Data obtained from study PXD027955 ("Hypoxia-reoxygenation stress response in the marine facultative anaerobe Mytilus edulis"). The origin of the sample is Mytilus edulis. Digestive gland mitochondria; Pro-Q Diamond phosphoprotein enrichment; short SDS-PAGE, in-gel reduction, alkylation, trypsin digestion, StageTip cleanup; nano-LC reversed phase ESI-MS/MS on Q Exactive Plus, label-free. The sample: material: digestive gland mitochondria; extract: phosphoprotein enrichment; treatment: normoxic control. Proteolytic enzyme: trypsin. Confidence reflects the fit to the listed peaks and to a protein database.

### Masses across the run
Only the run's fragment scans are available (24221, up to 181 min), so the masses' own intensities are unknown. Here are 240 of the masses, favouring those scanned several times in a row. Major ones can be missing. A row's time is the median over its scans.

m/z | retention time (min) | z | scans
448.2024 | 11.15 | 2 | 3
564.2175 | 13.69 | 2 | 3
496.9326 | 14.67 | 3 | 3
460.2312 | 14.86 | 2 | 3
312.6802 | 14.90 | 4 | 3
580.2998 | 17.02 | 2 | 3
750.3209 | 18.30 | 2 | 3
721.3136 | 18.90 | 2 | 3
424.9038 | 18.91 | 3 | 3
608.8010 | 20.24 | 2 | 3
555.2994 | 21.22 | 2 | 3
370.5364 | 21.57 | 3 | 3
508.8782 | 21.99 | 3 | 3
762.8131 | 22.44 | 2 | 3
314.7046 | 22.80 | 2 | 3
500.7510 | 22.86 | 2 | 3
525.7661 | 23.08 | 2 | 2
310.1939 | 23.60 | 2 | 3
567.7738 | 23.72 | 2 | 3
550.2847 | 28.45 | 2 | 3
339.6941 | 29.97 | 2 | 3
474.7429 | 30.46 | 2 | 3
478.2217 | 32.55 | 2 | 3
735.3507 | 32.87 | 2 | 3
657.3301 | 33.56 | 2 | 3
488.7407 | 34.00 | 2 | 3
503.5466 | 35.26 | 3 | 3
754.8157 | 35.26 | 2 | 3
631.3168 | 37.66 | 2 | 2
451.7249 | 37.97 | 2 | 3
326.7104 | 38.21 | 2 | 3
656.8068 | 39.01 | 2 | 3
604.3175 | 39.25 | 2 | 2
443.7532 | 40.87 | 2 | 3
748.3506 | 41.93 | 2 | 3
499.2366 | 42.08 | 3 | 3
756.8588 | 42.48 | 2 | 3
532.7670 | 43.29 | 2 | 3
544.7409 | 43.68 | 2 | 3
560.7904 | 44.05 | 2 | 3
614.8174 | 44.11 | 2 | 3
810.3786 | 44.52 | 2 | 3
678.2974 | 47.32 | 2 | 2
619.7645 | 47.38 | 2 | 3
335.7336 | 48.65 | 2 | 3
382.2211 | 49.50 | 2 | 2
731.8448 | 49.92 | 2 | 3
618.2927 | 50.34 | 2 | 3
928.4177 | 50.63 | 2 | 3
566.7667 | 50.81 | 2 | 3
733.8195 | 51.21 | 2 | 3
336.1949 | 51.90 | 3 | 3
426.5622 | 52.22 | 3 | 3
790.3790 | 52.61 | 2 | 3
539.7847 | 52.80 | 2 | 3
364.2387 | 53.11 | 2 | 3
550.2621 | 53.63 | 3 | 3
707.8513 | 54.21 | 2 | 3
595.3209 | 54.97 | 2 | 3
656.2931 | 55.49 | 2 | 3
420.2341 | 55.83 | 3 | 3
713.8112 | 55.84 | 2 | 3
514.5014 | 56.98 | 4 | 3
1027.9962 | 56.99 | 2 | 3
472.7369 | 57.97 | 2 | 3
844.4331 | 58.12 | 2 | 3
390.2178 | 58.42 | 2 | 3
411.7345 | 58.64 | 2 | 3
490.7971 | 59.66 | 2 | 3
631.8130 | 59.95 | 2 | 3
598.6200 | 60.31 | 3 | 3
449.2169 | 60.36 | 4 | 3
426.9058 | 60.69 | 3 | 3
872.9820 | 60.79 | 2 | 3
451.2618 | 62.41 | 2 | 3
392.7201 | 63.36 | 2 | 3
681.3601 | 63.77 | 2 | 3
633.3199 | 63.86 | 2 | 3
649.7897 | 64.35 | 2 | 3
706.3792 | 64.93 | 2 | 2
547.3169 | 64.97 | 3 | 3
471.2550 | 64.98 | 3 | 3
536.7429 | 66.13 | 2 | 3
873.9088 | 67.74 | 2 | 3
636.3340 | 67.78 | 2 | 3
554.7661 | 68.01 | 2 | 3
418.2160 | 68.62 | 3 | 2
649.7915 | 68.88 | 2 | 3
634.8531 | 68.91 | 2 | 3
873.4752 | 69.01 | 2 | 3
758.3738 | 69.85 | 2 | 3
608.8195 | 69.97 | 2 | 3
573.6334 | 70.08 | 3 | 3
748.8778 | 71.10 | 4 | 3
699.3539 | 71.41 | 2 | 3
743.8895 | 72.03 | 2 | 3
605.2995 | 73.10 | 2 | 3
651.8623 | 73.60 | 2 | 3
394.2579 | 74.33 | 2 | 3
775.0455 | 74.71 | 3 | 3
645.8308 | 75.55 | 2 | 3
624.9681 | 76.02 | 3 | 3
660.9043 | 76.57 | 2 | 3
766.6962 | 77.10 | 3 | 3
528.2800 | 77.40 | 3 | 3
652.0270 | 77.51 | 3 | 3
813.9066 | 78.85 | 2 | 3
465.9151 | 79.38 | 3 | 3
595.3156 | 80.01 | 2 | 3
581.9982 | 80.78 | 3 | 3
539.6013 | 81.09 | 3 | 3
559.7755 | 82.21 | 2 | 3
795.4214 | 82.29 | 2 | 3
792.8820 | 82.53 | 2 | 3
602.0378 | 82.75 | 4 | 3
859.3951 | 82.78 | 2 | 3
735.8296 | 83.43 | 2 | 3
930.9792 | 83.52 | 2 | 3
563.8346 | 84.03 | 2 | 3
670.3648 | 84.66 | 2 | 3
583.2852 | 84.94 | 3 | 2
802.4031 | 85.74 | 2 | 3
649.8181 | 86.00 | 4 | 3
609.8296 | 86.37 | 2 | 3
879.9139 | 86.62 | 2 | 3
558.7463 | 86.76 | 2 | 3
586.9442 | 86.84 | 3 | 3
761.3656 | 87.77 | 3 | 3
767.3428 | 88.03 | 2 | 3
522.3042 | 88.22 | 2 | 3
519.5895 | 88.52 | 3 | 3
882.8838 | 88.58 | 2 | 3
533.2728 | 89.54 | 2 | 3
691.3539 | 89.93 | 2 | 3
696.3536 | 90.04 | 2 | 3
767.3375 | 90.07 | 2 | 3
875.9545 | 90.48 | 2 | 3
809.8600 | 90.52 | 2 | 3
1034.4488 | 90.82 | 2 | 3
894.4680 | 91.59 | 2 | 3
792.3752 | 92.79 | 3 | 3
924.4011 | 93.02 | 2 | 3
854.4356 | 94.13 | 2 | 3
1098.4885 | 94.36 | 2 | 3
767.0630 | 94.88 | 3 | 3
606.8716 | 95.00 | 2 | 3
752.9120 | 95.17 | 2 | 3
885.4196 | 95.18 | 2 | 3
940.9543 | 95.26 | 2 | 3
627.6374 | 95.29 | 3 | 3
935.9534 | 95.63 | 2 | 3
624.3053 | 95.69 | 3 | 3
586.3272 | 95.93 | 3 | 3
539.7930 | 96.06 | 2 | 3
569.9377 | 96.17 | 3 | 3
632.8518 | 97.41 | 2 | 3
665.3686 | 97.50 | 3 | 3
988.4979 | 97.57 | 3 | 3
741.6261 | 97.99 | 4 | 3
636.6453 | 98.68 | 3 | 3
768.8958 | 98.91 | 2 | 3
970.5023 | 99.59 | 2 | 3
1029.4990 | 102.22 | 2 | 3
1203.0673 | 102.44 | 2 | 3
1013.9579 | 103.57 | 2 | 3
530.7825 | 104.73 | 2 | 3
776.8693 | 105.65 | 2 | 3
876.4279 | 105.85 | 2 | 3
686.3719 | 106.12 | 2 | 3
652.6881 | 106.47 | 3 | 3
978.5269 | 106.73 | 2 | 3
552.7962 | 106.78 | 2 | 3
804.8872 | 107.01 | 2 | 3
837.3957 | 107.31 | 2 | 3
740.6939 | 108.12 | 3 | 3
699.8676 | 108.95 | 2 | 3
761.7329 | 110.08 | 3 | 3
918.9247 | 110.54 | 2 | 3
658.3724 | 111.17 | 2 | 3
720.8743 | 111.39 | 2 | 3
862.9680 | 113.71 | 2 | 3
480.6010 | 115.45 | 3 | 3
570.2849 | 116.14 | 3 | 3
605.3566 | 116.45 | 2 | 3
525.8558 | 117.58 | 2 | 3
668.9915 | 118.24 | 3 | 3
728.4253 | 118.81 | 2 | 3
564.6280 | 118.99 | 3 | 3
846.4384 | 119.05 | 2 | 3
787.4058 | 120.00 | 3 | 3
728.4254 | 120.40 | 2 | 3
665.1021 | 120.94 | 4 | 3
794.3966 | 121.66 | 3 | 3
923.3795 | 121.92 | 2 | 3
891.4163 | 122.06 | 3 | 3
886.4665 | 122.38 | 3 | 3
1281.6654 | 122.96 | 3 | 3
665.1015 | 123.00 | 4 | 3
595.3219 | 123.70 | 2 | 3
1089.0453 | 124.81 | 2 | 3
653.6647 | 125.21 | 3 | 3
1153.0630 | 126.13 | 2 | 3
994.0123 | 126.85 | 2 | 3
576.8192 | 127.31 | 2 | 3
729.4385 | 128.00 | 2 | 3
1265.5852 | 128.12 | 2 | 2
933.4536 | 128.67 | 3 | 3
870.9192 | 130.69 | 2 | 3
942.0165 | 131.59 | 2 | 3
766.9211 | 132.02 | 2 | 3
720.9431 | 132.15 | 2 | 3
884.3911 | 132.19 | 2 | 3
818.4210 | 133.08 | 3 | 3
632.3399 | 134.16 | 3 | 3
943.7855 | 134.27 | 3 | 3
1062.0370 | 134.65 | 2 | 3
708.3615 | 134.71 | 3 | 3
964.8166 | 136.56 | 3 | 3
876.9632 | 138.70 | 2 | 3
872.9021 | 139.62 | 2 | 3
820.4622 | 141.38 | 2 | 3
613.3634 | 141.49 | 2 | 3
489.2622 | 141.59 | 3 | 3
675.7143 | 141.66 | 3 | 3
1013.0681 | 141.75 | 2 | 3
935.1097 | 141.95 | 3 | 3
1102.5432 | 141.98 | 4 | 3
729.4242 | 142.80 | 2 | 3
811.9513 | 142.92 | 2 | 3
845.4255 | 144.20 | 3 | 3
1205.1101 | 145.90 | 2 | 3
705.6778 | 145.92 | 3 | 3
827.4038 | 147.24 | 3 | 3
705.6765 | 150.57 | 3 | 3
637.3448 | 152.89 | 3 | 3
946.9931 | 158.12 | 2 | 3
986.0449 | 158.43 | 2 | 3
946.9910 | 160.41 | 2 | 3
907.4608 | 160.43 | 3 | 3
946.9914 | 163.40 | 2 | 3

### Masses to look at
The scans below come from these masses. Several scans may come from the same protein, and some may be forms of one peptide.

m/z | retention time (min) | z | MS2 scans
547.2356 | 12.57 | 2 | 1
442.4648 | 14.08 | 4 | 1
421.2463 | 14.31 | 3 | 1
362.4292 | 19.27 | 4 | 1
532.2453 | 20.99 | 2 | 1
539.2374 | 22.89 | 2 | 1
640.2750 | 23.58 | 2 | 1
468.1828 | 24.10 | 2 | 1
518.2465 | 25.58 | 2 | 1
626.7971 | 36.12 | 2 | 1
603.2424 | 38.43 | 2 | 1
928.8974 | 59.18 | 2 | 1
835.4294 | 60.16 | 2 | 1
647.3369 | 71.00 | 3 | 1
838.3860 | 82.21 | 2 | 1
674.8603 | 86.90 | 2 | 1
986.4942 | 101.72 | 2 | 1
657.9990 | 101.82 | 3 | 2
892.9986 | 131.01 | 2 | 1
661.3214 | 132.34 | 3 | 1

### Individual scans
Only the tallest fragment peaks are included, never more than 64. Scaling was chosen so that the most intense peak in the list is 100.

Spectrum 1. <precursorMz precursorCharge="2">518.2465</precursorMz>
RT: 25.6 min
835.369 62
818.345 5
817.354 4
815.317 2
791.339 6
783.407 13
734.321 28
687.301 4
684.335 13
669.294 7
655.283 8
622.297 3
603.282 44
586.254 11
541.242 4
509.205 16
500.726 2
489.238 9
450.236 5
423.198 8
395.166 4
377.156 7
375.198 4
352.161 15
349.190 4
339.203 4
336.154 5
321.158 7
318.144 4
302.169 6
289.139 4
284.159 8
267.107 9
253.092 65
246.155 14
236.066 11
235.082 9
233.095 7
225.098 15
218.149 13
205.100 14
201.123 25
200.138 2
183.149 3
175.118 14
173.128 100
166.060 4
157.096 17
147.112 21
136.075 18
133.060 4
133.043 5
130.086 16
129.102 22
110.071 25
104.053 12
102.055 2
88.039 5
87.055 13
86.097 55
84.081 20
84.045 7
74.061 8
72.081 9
Possible peptides: {"DHVAYTMAK": 0.90}
Annotation:
  147.112 y1
  218.149 y2
  349.190 y3
  450.236 y4
  684.335 y6
  783.407 y7
  253.092 b2
  352.161 b3
  423.198 b4
  586.254 b5
  687.301 b6
  818.345 b7
  129.102 y1-H2O
  130.086 y1-NH3
  200.138 y2-H2O
  201.123 y2-NH3
  235.082 b2-H2O
  669.294 b6-H2O
  88.039 a1
  225.098 a2
  318.144 internal AYT-H2O
  336.154 internal AYT
  72.081 Imm-V
  74.061 Imm-T
  84.081 Imm-K-NH3
  104.053 Imm-M
  110.071 Imm-H
  136.075 Imm-Y

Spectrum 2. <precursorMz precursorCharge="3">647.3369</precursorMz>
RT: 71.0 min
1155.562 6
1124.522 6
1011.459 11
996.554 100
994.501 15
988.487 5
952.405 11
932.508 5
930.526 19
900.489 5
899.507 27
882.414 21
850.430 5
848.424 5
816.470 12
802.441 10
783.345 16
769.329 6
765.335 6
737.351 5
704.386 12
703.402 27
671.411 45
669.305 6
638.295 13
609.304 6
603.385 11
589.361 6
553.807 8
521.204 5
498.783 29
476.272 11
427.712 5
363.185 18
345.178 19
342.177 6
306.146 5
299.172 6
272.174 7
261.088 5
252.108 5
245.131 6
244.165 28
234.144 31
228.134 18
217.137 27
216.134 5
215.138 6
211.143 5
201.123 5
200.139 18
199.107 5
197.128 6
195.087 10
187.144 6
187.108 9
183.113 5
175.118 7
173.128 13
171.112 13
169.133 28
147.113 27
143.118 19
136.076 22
Possible peptides: {"IMEAHSNVQNLNLIESK": 0.99}
Annotation:
  147.113 y1
  234.144 y2
  363.185 y3
  476.272 y4
  589.361 y5
  703.402 y6
  816.470 y7
  930.526 y8
  848.424 y15^2+
  245.131 b2
  669.305 b6
  783.345 b7
  882.414 b8
  1124.522 b10
  216.134 y2-H2O
  345.178 y3-H2O
  765.335 b7-H2O
  217.137 a2
  342.177 internal NVQ

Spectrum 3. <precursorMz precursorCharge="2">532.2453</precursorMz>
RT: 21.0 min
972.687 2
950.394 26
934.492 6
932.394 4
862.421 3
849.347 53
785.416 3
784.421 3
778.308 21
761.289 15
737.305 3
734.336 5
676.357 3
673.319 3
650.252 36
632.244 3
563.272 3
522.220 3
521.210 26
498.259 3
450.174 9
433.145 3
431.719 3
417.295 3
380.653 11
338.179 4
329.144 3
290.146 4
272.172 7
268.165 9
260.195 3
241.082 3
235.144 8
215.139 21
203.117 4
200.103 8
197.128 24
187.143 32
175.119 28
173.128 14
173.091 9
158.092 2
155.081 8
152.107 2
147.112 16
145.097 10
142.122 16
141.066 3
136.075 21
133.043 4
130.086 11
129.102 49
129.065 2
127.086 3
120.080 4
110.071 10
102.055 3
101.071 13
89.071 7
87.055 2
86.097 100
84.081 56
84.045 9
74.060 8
Possible peptides: {"ITAQEAC[Carbamidomethyl]DR": 0.99}
Annotation:
  175.119 y1
  290.146 y2
  450.174 y3
  521.210 y4
  650.252 y5
  778.308 y6
  849.347 y7
  950.394 y8
  215.139 b2
  158.092 y1-NH3
  433.145 y3-NH3
  632.244 y5-H2O
  761.289 y6-NH3
  380.653 y6-H2O^2+
  932.394 y8-H2O
  197.128 b2-H2O
  268.165 b3-H2O
  187.143 a2
  145.097 internal TA-CO
  155.081 internal TA-H2O
  173.091 internal TA
  200.103 internal AQ
  329.144 internal AQE
  74.060 Imm-T
  84.045 Imm-E-H2O
  86.097 Imm-L/I
  101.071 Imm-Q
  102.055 Imm-E
  133.043 Imm-C(cam)

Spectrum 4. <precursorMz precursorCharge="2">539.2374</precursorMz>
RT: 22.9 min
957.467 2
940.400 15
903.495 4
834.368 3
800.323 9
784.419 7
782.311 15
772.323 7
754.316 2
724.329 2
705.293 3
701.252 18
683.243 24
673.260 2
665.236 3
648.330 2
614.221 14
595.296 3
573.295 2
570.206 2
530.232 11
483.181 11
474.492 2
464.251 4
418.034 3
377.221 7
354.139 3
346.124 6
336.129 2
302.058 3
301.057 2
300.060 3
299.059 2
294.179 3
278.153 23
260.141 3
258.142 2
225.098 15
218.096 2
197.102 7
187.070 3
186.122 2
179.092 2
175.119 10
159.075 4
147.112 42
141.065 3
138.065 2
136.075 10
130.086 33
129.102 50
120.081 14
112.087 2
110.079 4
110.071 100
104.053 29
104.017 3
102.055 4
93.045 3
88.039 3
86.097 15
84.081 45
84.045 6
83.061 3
Possible peptides: {"HSEEMSVMK": 0.99}
Annotation:
  147.112 y1
  278.153 y2
  377.221 y3
  464.251 y4
  595.296 y5
  724.329 y6
  940.400 y8
  225.098 b2
  354.139 b3
  483.181 b4
  614.221 b5
  701.252 b6
  800.323 b7
  129.102 y1-H2O
  130.086 y1-NH3
  260.141 y2-H2O
  336.129 b3-H2O
  683.243 b6-H2O
  782.311 b7-H2O
  197.102 a2
  673.260 a6
  772.323 a7
  530.232 prec-H2O^2+
  346.124 internal SEE
  84.045 Imm-E-H2O
  84.081 Imm-K-NH3
  102.055 Imm-E
  104.053 Imm-M
  110.071 Imm-H

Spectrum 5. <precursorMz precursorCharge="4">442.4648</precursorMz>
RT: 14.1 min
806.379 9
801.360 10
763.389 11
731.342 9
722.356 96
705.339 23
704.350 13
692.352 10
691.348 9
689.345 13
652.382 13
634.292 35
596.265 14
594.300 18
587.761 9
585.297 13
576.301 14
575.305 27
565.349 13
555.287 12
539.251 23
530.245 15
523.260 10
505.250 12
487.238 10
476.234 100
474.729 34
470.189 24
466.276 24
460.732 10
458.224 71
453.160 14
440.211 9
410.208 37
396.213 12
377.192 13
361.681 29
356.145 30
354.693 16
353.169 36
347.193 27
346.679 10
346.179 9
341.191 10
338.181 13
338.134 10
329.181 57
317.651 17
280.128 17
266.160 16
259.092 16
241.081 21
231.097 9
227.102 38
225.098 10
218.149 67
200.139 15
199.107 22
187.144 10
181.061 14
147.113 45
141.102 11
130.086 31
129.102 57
Possible peptides: unknown

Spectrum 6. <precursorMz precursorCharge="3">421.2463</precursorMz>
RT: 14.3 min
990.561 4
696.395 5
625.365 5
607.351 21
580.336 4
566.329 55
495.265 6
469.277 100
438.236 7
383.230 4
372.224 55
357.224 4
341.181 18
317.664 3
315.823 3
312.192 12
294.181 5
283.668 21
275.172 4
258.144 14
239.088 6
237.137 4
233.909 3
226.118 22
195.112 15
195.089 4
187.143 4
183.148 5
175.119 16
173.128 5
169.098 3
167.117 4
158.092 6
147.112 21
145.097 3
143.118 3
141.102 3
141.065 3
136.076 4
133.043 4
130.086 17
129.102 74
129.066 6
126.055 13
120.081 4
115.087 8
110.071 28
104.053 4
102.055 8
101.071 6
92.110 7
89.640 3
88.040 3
Possible peptides: {"NAKPLTAPPPQK": 0.99}
Annotation:
  147.112 y1
  275.172 y2
  372.224 y3
  469.277 y4
  566.329 y5
  283.668 y5^2+
  383.230 y11^3+
  625.365 b6
  129.102 y1-H2O
  130.086 y1-NH3
  258.144 y2-NH3
  607.351 b6-H2O
  158.092 a2
  141.102 internal AP-CO
  167.117 internal PP-CO
  169.098 internal AP
  195.112 internal PP
  226.118 internal PQ
  294.181 internal PLT-H2O
  312.192 internal PLT
  101.071 Imm-Q

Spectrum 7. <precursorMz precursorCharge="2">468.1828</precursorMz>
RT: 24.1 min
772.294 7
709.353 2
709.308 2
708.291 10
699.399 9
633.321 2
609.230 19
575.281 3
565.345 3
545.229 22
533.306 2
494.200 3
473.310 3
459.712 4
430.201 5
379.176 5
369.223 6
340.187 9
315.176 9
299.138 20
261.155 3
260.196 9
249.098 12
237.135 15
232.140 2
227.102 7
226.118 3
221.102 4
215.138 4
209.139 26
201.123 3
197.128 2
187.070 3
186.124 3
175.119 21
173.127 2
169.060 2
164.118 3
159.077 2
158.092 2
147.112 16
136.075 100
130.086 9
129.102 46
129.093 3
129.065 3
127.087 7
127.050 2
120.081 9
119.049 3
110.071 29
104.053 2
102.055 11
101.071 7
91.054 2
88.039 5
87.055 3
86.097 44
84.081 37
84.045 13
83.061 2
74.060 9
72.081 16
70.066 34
Possible peptides: {"YYDDM[Oxidation]GR": 0.99}
Annotation:
  175.119 y1
  232.140 y2
  379.176 y3
  494.200 y4
  609.230 y5
  772.294 y6
  158.092 y1-NH3
  315.176 y3-CH4SO
  430.201 y4-CH4SO
  545.229 y5-CH4SO
  708.291 y6-CH4SO
  299.138 a2
  88.039 Imm-D
  104.053 Imm-M
  136.075 Imm-Y

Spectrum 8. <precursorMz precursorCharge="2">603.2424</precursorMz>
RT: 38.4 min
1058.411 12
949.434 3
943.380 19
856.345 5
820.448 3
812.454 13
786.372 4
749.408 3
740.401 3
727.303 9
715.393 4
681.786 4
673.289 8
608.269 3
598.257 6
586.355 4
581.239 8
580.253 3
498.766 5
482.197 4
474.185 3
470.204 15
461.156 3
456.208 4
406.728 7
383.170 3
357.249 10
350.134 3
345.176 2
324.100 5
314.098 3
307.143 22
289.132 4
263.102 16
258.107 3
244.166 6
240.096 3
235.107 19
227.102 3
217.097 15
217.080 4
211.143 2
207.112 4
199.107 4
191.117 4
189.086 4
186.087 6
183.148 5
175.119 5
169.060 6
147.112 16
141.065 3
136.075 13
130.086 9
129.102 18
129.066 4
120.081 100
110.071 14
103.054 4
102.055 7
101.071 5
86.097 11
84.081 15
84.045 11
Possible peptides: {"FDSEEQYC[Carbamidomethyl]K": 0.99}
Annotation:
  147.112 y1
  307.143 y2
  470.204 y3
  598.257 y4
  727.303 y5
  856.345 y6
  943.380 y7
  1058.411 y8
  263.102 b2
  350.134 b3
  129.102 y1-H2O
  130.086 y1-NH3
  289.132 y2-H2O
  580.253 y4-H2O
  581.239 y4-NH3
  235.107 a2
  189.086 internal SE-CO
  217.080 internal SE
  240.096 internal EQ-H2O
  258.107 internal EQ
  324.100 internal YC[Carbamidomethyl]
  474.185 internal SEEQ
  84.045 Imm-E-H2O
  84.081 Imm-K-NH3
  101.071 Imm-Q
  102.055 Imm-E
  120.081 Imm-F
  136.075 Imm-Y

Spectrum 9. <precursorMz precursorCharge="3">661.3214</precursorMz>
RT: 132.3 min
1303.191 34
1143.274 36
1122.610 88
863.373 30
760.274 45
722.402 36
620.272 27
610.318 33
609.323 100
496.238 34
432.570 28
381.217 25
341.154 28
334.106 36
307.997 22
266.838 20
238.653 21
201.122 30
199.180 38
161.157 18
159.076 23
Possible peptides: {"GEM[Oxidation]APEEVTGELLLDSFK selected as M+1": 0.90}
Annotation:
  381.217 y3
  496.238 y4
  609.323 y5
  722.402 y6
  1122.610 y10
  334.106 b3
  760.274 b7
  159.076 a2
  201.122 internal VT

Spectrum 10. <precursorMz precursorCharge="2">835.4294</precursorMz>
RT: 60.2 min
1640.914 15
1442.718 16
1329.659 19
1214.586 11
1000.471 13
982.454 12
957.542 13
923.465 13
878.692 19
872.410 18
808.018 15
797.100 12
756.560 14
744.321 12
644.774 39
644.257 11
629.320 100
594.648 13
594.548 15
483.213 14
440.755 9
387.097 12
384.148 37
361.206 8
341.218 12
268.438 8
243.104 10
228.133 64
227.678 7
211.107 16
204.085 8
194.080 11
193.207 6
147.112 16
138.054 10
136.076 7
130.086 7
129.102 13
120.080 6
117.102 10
Possible peptides: {"VQLN[Deamidated]TLQNEPGNDVK": 0.65, "VQLNTLQNEPGNDVK selected as M+1": 0.25}
Annotation (first sequence):
  147.112 y1
  361.206 y3
  629.320 y6
  872.410 y8
  1000.471 y9
  1214.586 y11
  1442.718 y13
  228.133 b2
  341.218 b3
  129.102 y1-H2O
  130.086 y1-NH3
  982.454 y9-H2O
  211.107 b2-NH3
  384.148 internal PGND

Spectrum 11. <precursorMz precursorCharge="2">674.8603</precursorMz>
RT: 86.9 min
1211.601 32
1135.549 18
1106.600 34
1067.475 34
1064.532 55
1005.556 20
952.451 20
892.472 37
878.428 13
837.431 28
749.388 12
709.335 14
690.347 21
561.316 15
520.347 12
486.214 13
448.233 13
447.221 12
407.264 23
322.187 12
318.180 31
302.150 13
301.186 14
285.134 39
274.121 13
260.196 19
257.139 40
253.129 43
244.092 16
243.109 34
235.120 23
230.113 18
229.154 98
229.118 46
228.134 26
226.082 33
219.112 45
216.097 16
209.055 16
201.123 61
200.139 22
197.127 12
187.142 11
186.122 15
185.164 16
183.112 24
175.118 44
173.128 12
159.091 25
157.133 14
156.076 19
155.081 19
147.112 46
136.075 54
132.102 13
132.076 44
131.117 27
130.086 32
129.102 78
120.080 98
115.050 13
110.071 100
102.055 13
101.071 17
Possible peptides: {"NQTLNEELFLK": 0.99}
Annotation:
  147.112 y1
  260.196 y2
  407.264 y3
  520.347 y4
  892.472 y7
  1005.556 y8
  1106.600 y9
  243.109 b2
  129.102 y1-H2O
  130.086 y1-NH3
  226.082 b2-NH3
  486.214 internal LNEE
  101.071 Imm-Q
  102.055 Imm-E
  120.080 Imm-F

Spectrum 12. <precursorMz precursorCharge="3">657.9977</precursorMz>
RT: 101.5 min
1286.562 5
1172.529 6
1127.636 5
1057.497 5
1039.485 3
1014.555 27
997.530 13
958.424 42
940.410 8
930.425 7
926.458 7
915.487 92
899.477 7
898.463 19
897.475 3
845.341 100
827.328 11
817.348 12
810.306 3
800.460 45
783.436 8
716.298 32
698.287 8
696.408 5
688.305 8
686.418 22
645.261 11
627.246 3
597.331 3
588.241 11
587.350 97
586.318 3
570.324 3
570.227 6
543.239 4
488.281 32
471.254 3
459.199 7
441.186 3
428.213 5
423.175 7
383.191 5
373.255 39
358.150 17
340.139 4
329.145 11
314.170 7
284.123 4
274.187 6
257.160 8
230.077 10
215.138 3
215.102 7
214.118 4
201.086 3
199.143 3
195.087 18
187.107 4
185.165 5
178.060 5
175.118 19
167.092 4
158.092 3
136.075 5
Possible peptides: {"GHYTEGAELVDNVVDVVR": 0.75}
Annotation:
  175.118 y1
  274.187 y2
  373.255 y3
  488.281 y4
  587.350 y5
  686.418 y6
  800.460 y7
  915.487 y8
  1014.555 y9
  1127.636 y10
  195.087 b2
  358.150 b3
  459.199 b4
  588.241 b5
  645.261 b6
  716.298 b7
  845.341 b8
  423.175 b8^2+
  958.424 b9
  1057.497 b10
  1172.529 b11
  1286.562 b12
  158.092 y1-NH3
  257.160 y2-NH3
  471.254 y4-NH3
  570.324 y5-NH3
  783.436 y7-NH3
  897.475 y8-H2O
  898.463 y8-NH3
  997.530 y9-NH3
  340.139 b3-H2O
  441.186 b4-H2O
  570.227 b5-H2O
  627.246 b6-H2O
  698.287 b7-H2O
  827.328 b8-H2O
  940.410 b9-H2O
  1039.485 b10-H2O
  167.092 a2
  688.305 a7
  817.348 a8
  930.425 a9
  187.107 internal VD-CO
  199.143 internal VV
  201.086 internal AE
  214.118 internal NV
  215.102 internal VD
  230.077 internal DN
  314.170 internal AEL
  329.145 internal VDN
  428.213 internal VDNV
  136.075 Imm-Y

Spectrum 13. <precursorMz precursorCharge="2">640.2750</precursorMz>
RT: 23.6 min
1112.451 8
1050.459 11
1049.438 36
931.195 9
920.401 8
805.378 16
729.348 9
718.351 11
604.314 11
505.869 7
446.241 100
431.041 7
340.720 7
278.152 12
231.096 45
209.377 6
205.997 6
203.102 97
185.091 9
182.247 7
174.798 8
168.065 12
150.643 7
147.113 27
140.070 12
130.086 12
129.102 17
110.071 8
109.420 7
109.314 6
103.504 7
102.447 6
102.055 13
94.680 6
Possible peptides: {"TEEDSNGTPAMK": 0.99}
Annotation:
  147.113 y1
  278.152 y2
  446.241 y4
  604.314 y6
  718.351 y7
  805.378 y8
  920.401 y9
  1049.438 y10
  231.096 b2
  129.102 y1-H2O
  130.086 y1-NH3
  203.102 a2
  102.055 Imm-E

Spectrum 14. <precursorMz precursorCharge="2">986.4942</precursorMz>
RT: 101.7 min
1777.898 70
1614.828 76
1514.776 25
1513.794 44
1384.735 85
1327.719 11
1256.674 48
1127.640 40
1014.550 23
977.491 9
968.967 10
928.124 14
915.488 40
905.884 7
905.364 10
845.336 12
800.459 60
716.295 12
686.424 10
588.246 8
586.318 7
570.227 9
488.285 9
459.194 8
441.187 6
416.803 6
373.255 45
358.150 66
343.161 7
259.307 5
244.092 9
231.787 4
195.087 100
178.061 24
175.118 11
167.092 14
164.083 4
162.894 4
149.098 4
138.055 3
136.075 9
Possible peptides: {"GHYTEGAELVDNVVDVVR": 0.75}
Annotation:
  175.118 y1
  373.255 y3
  488.285 y4
  686.424 y6
  800.459 y7
  915.488 y8
  1014.550 y9
  1127.640 y10
  1256.674 y11
  1327.719 y12
  1384.735 y13
  1513.794 y14
  1614.828 y15
  1777.898 y16
  195.087 b2
  358.150 b3
  459.194 b4
  588.246 b5
  716.295 b7
  845.336 b8
  441.187 b4-H2O
  570.227 b5-H2O
  167.092 a2
  977.491 prec-H2O^2+
  136.075 Imm-Y

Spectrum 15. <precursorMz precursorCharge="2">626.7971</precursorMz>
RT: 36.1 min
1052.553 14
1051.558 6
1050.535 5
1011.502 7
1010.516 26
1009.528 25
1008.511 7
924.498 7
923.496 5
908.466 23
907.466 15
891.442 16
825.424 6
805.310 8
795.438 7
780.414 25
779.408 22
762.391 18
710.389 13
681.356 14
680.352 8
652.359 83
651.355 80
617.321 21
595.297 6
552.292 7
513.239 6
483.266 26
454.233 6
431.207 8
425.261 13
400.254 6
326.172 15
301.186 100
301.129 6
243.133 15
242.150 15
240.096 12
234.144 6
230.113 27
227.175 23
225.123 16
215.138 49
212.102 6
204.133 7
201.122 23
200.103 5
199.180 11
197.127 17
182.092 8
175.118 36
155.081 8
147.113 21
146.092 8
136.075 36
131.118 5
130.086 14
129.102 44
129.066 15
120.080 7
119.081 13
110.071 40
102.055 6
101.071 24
Possible peptides: no reliable match

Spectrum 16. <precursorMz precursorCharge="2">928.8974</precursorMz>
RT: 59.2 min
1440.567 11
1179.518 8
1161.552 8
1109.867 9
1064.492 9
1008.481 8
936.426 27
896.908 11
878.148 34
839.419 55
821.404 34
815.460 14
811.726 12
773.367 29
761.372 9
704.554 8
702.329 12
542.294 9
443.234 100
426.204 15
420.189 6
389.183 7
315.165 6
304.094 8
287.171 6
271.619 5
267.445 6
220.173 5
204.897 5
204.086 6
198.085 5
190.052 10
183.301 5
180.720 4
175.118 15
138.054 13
Possible peptides: {"ASGVTDM[Oxidation]DQYAC[Carbamidomethyl]VPGNR": 0.99}
Annotation:
  175.118 y1
  443.234 y4
  542.294 y5
  702.329 y6
  773.367 y7
  936.426 y8
  1064.492 y9
  1179.518 y10
  315.165 b4
  426.204 y4-NH3
  198.085 b3-H2O
  287.171 a4

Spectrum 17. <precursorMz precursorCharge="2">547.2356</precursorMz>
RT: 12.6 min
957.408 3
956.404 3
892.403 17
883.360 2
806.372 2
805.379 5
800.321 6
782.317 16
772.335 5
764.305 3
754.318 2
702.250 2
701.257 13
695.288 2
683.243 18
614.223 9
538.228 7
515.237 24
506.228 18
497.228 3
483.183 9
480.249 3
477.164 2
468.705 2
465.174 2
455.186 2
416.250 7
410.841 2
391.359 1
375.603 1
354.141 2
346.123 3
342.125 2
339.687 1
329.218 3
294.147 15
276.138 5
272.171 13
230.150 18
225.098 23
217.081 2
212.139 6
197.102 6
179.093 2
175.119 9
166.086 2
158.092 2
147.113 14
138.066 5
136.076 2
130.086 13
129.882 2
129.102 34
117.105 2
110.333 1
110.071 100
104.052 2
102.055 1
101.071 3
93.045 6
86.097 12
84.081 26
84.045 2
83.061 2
Compared with scan 4, the neutral mass is about 16.00 Da heavier. Recurring here: that scan's b2, b3, b4, b5, b6, b7 and y1. Shifted by that mass: that scan's y2 to 294.147, y4 to 480.249, y8 to 956.404.
Possible peptides: {"HSEEMSVM[Oxidation]K": 0.99}
Annotation:
  147.113 y1
  294.147 y2
  480.249 y4
  956.404 y8
  225.098 b2
  354.141 b3
  483.183 b4
  614.223 b5
  701.257 b6
  800.321 b7
  129.102 y1-H2O
  130.086 y1-NH3
  230.150 y2-CH4SO
  276.138 y2-H2O
  329.218 y3-CH4SO
  416.250 y4-CH4SO
  805.379 y7-CH4SO
  892.403 y8-CH4SO
  465.174 b4-H2O
  683.243 b6-H2O
  342.125 b6-H2O^2+
  782.317 b7-H2O
  883.360 b8-CH4SO
  197.102 a2
  455.186 a4
  515.237 prec-CH4SO^2+
  538.228 prec-H2O^2+
  217.081 internal SE
  346.123 internal SEE
  477.164 internal SEEM
  84.045 Imm-E-H2O
  84.081 Imm-K-NH3
  102.055 Imm-E
  104.052 Imm-M
  110.071 Imm-H
  957.408 y8 iso1

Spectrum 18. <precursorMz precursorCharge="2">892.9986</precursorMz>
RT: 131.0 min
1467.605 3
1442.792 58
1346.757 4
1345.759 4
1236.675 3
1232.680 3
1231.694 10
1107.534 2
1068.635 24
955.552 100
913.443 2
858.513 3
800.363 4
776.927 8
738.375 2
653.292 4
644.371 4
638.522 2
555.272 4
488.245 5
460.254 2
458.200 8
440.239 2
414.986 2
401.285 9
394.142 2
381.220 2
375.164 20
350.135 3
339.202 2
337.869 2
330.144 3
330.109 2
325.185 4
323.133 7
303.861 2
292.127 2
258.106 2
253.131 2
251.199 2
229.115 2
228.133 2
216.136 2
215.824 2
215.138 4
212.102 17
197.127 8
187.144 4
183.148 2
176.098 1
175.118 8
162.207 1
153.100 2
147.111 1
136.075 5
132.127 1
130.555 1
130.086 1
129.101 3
Possible peptides: {"LTQPNYLPTLQDILR": 0.99}
Annotation:
  175.118 y1
  401.285 y3
  644.371 y5
  955.552 y8
  1068.635 y9
  1231.694 y10
  1442.792 y12
  215.138 b2
  776.927 y13-H2O^2+
  197.127 b2-H2O
  325.185 b3-H2O
  187.144 a2
  212.102 internal PN
  229.115 internal DI
  375.164 internal PNY
  488.245 internal PNYL
  555.272 internal PTLQD
  136.075 Imm-Y

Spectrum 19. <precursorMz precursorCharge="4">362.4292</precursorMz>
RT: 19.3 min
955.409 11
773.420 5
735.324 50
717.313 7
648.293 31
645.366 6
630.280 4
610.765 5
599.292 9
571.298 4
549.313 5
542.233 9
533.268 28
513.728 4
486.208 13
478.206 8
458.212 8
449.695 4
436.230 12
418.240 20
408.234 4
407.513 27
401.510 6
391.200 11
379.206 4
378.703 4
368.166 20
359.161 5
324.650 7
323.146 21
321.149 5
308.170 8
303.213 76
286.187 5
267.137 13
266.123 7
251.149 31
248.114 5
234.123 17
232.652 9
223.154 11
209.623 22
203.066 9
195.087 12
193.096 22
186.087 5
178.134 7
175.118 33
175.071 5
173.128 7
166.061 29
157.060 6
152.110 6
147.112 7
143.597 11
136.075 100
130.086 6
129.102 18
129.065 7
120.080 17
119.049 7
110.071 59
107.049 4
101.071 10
Possible peptides: {"IIHGAGYSDDDKR": 0.99}
Annotation:
  175.118 y1
  303.213 y2
  152.110 y2^2+
  418.240 y3
  209.623 y3^2+
  533.268 y4
  267.137 y4^2+
  648.293 y5
  324.650 y5^2+
  735.324 y6
  368.166 y6^2+
  449.695 y7^2+
  955.409 y8
  478.206 y8^2+
  513.728 y9^2+
  542.233 y10^2+
  610.765 y11^2+
  407.513 y11^3+
  549.313 b6
  286.187 y2-NH3
  143.597 y2-NH3^2+
  630.280 y5-H2O
  717.313 y6-H2O
  359.161 y6-H2O^2+
  391.200 b8-H2O^2+
  101.071 internal GA-CO
  129.065 internal GA
  175.071 internal SD-CO
  186.087 internal GAG
  195.087 internal HG
  203.066 internal SD
  223.154 internal IH-CO
  251.149 internal IH
  266.123 internal HGA
  308.170 internal IHG
  323.146 internal HGAG
  379.206 internal IHGA
  110.071 Imm-H
  136.075 Imm-Y

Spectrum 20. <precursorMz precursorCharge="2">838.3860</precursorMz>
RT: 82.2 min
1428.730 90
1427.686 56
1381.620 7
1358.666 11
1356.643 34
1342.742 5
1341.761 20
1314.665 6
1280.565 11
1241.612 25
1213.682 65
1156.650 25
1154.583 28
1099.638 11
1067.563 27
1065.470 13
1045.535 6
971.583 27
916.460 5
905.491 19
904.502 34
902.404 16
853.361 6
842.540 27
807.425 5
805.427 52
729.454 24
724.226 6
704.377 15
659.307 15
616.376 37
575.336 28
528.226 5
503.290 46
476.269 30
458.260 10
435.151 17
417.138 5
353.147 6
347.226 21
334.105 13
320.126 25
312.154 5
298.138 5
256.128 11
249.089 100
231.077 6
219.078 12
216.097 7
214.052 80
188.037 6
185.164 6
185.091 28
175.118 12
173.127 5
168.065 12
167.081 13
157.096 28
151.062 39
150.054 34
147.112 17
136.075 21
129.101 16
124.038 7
Possible peptides: {"TM[Oxidation]ADSSYVTEVESIK": 0.99}
Annotation:
  147.112 y1
  347.226 y3
  476.269 y4
  575.336 y5
  704.377 y6
  805.427 y7
  904.502 y8
  1067.563 y9
  1154.583 y10
  1241.612 y11
  1356.643 y12
  1427.686 y13
  249.089 b2
  320.126 b3
  435.151 b4
  129.101 y1-H2O
  458.260 y4-H2O
  185.091 b2-CH4SO
  231.077 b2-H2O
  256.128 b3-CH4SO
  417.138 b4-H2O
  334.105 internal M[Oxidation]AD
  136.075 Imm-Y

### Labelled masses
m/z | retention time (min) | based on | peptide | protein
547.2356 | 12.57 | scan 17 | HSEEMSVM[Oxidation]K | FERMT2 (A0A8S3PYD6)
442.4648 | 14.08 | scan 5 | unlabelled | -
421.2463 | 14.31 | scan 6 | NAKPLTAPPPQK | Adk (A0A8S3S612)
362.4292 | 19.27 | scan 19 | IIHGAGYSDDDKR | Guanine nucleotide-binding protein subunit alpha (A0A8S3S5V7)
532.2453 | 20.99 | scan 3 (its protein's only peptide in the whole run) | ITAQEAC[Carbamidomethyl]DR | ECI2 (A0A8S3TGI2) (rests on one peptide)
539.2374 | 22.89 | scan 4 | HSEEMSVMK | FERMT2 (A0A8S3PYD6)
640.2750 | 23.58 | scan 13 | TEEDSNGTPAMK | FERMT2 (A0A8S3PYD6)
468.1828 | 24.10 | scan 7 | YYDDM[Oxidation]GR | Adk (A0A8S3S612)
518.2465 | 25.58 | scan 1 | DHVAYTMAK | Hydroxysteroid dehydrogenase-like protein 2 (A0A8S3U654)
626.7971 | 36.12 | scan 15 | unlabelled | -
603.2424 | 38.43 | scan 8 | FDSEEQYC[Carbamidomethyl]K | FERMT2 (A0A8S3PYD6)
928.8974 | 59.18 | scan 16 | ASGVTDM[Oxidation]DQYAC[Carbamidomethyl]VPGNR | Hydroxysteroid dehydrogenase-like protein 2 (A0A8S3U654)
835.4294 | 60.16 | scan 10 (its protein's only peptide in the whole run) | VQLN[Deamidated]TLQNEPGNDVK (uncertain) | ECI2 (A0A8S3TGI2) (rests on one peptide)
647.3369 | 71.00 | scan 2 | IMEAHSNVQNLNLIESK | FERMT2 (A0A8S3PYD6)
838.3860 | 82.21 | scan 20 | TM[Oxidation]ADSSYVTEVESIK | FERMT2 (A0A8S3PYD6)
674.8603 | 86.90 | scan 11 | NQTLNEELFLK | FERMT2 (A0A8S3PYD6)
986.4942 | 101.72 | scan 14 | GHYTEGAELVDNVVDVVR (uncertain) | -
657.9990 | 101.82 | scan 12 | GHYTEGAELVDNVVDVVR (uncertain) | -
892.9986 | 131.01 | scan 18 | LTQPNYLPTLQDILR | Guanine nucleotide-binding protein subunit alpha (A0A8S3S5V7)
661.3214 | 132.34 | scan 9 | GEM[Oxidation]APEEVTGELLLDSFK selected as M+1 | Adk (A0A8S3S612)

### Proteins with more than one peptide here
- Scans 1 and 16: 2 peptides of Hydroxysteroid dehydrogenase-like protein 2 (MEDL_53305, A0A8S3U654). These scans cover residues 176-184 and 266-282 of its 410 residues.
- Scans 2, 4, 8, 11, 13, 17 and 20: 6 peptides of FERMT2 (MEDL_4522, A0A8S3PYD6). These scans cover residues 123-131, 429-440, 478-486, 499-513, 532-548 and 656-666 of its 672 residues.
- Scans 3 and 10: 2 peptides of ECI2 (MEDL_45524, A0A8S3TGI2). These scans cover residues 46-60 and 304-312 of its 393 residues.
- Scans 6, 7 and 9: 3 peptides of Adk (MEDL_29459, A0A8S3S612). These scans cover residues 222-239, 320-326 and 359-370 of its 845 residues.
- Scans 18 and 19: 2 peptides of Guanine nucleotide-binding protein subunit alpha (MEDL_28336, A0A8S3S5V7). These scans cover residues 57-69 and 163-177 of its 367 residues.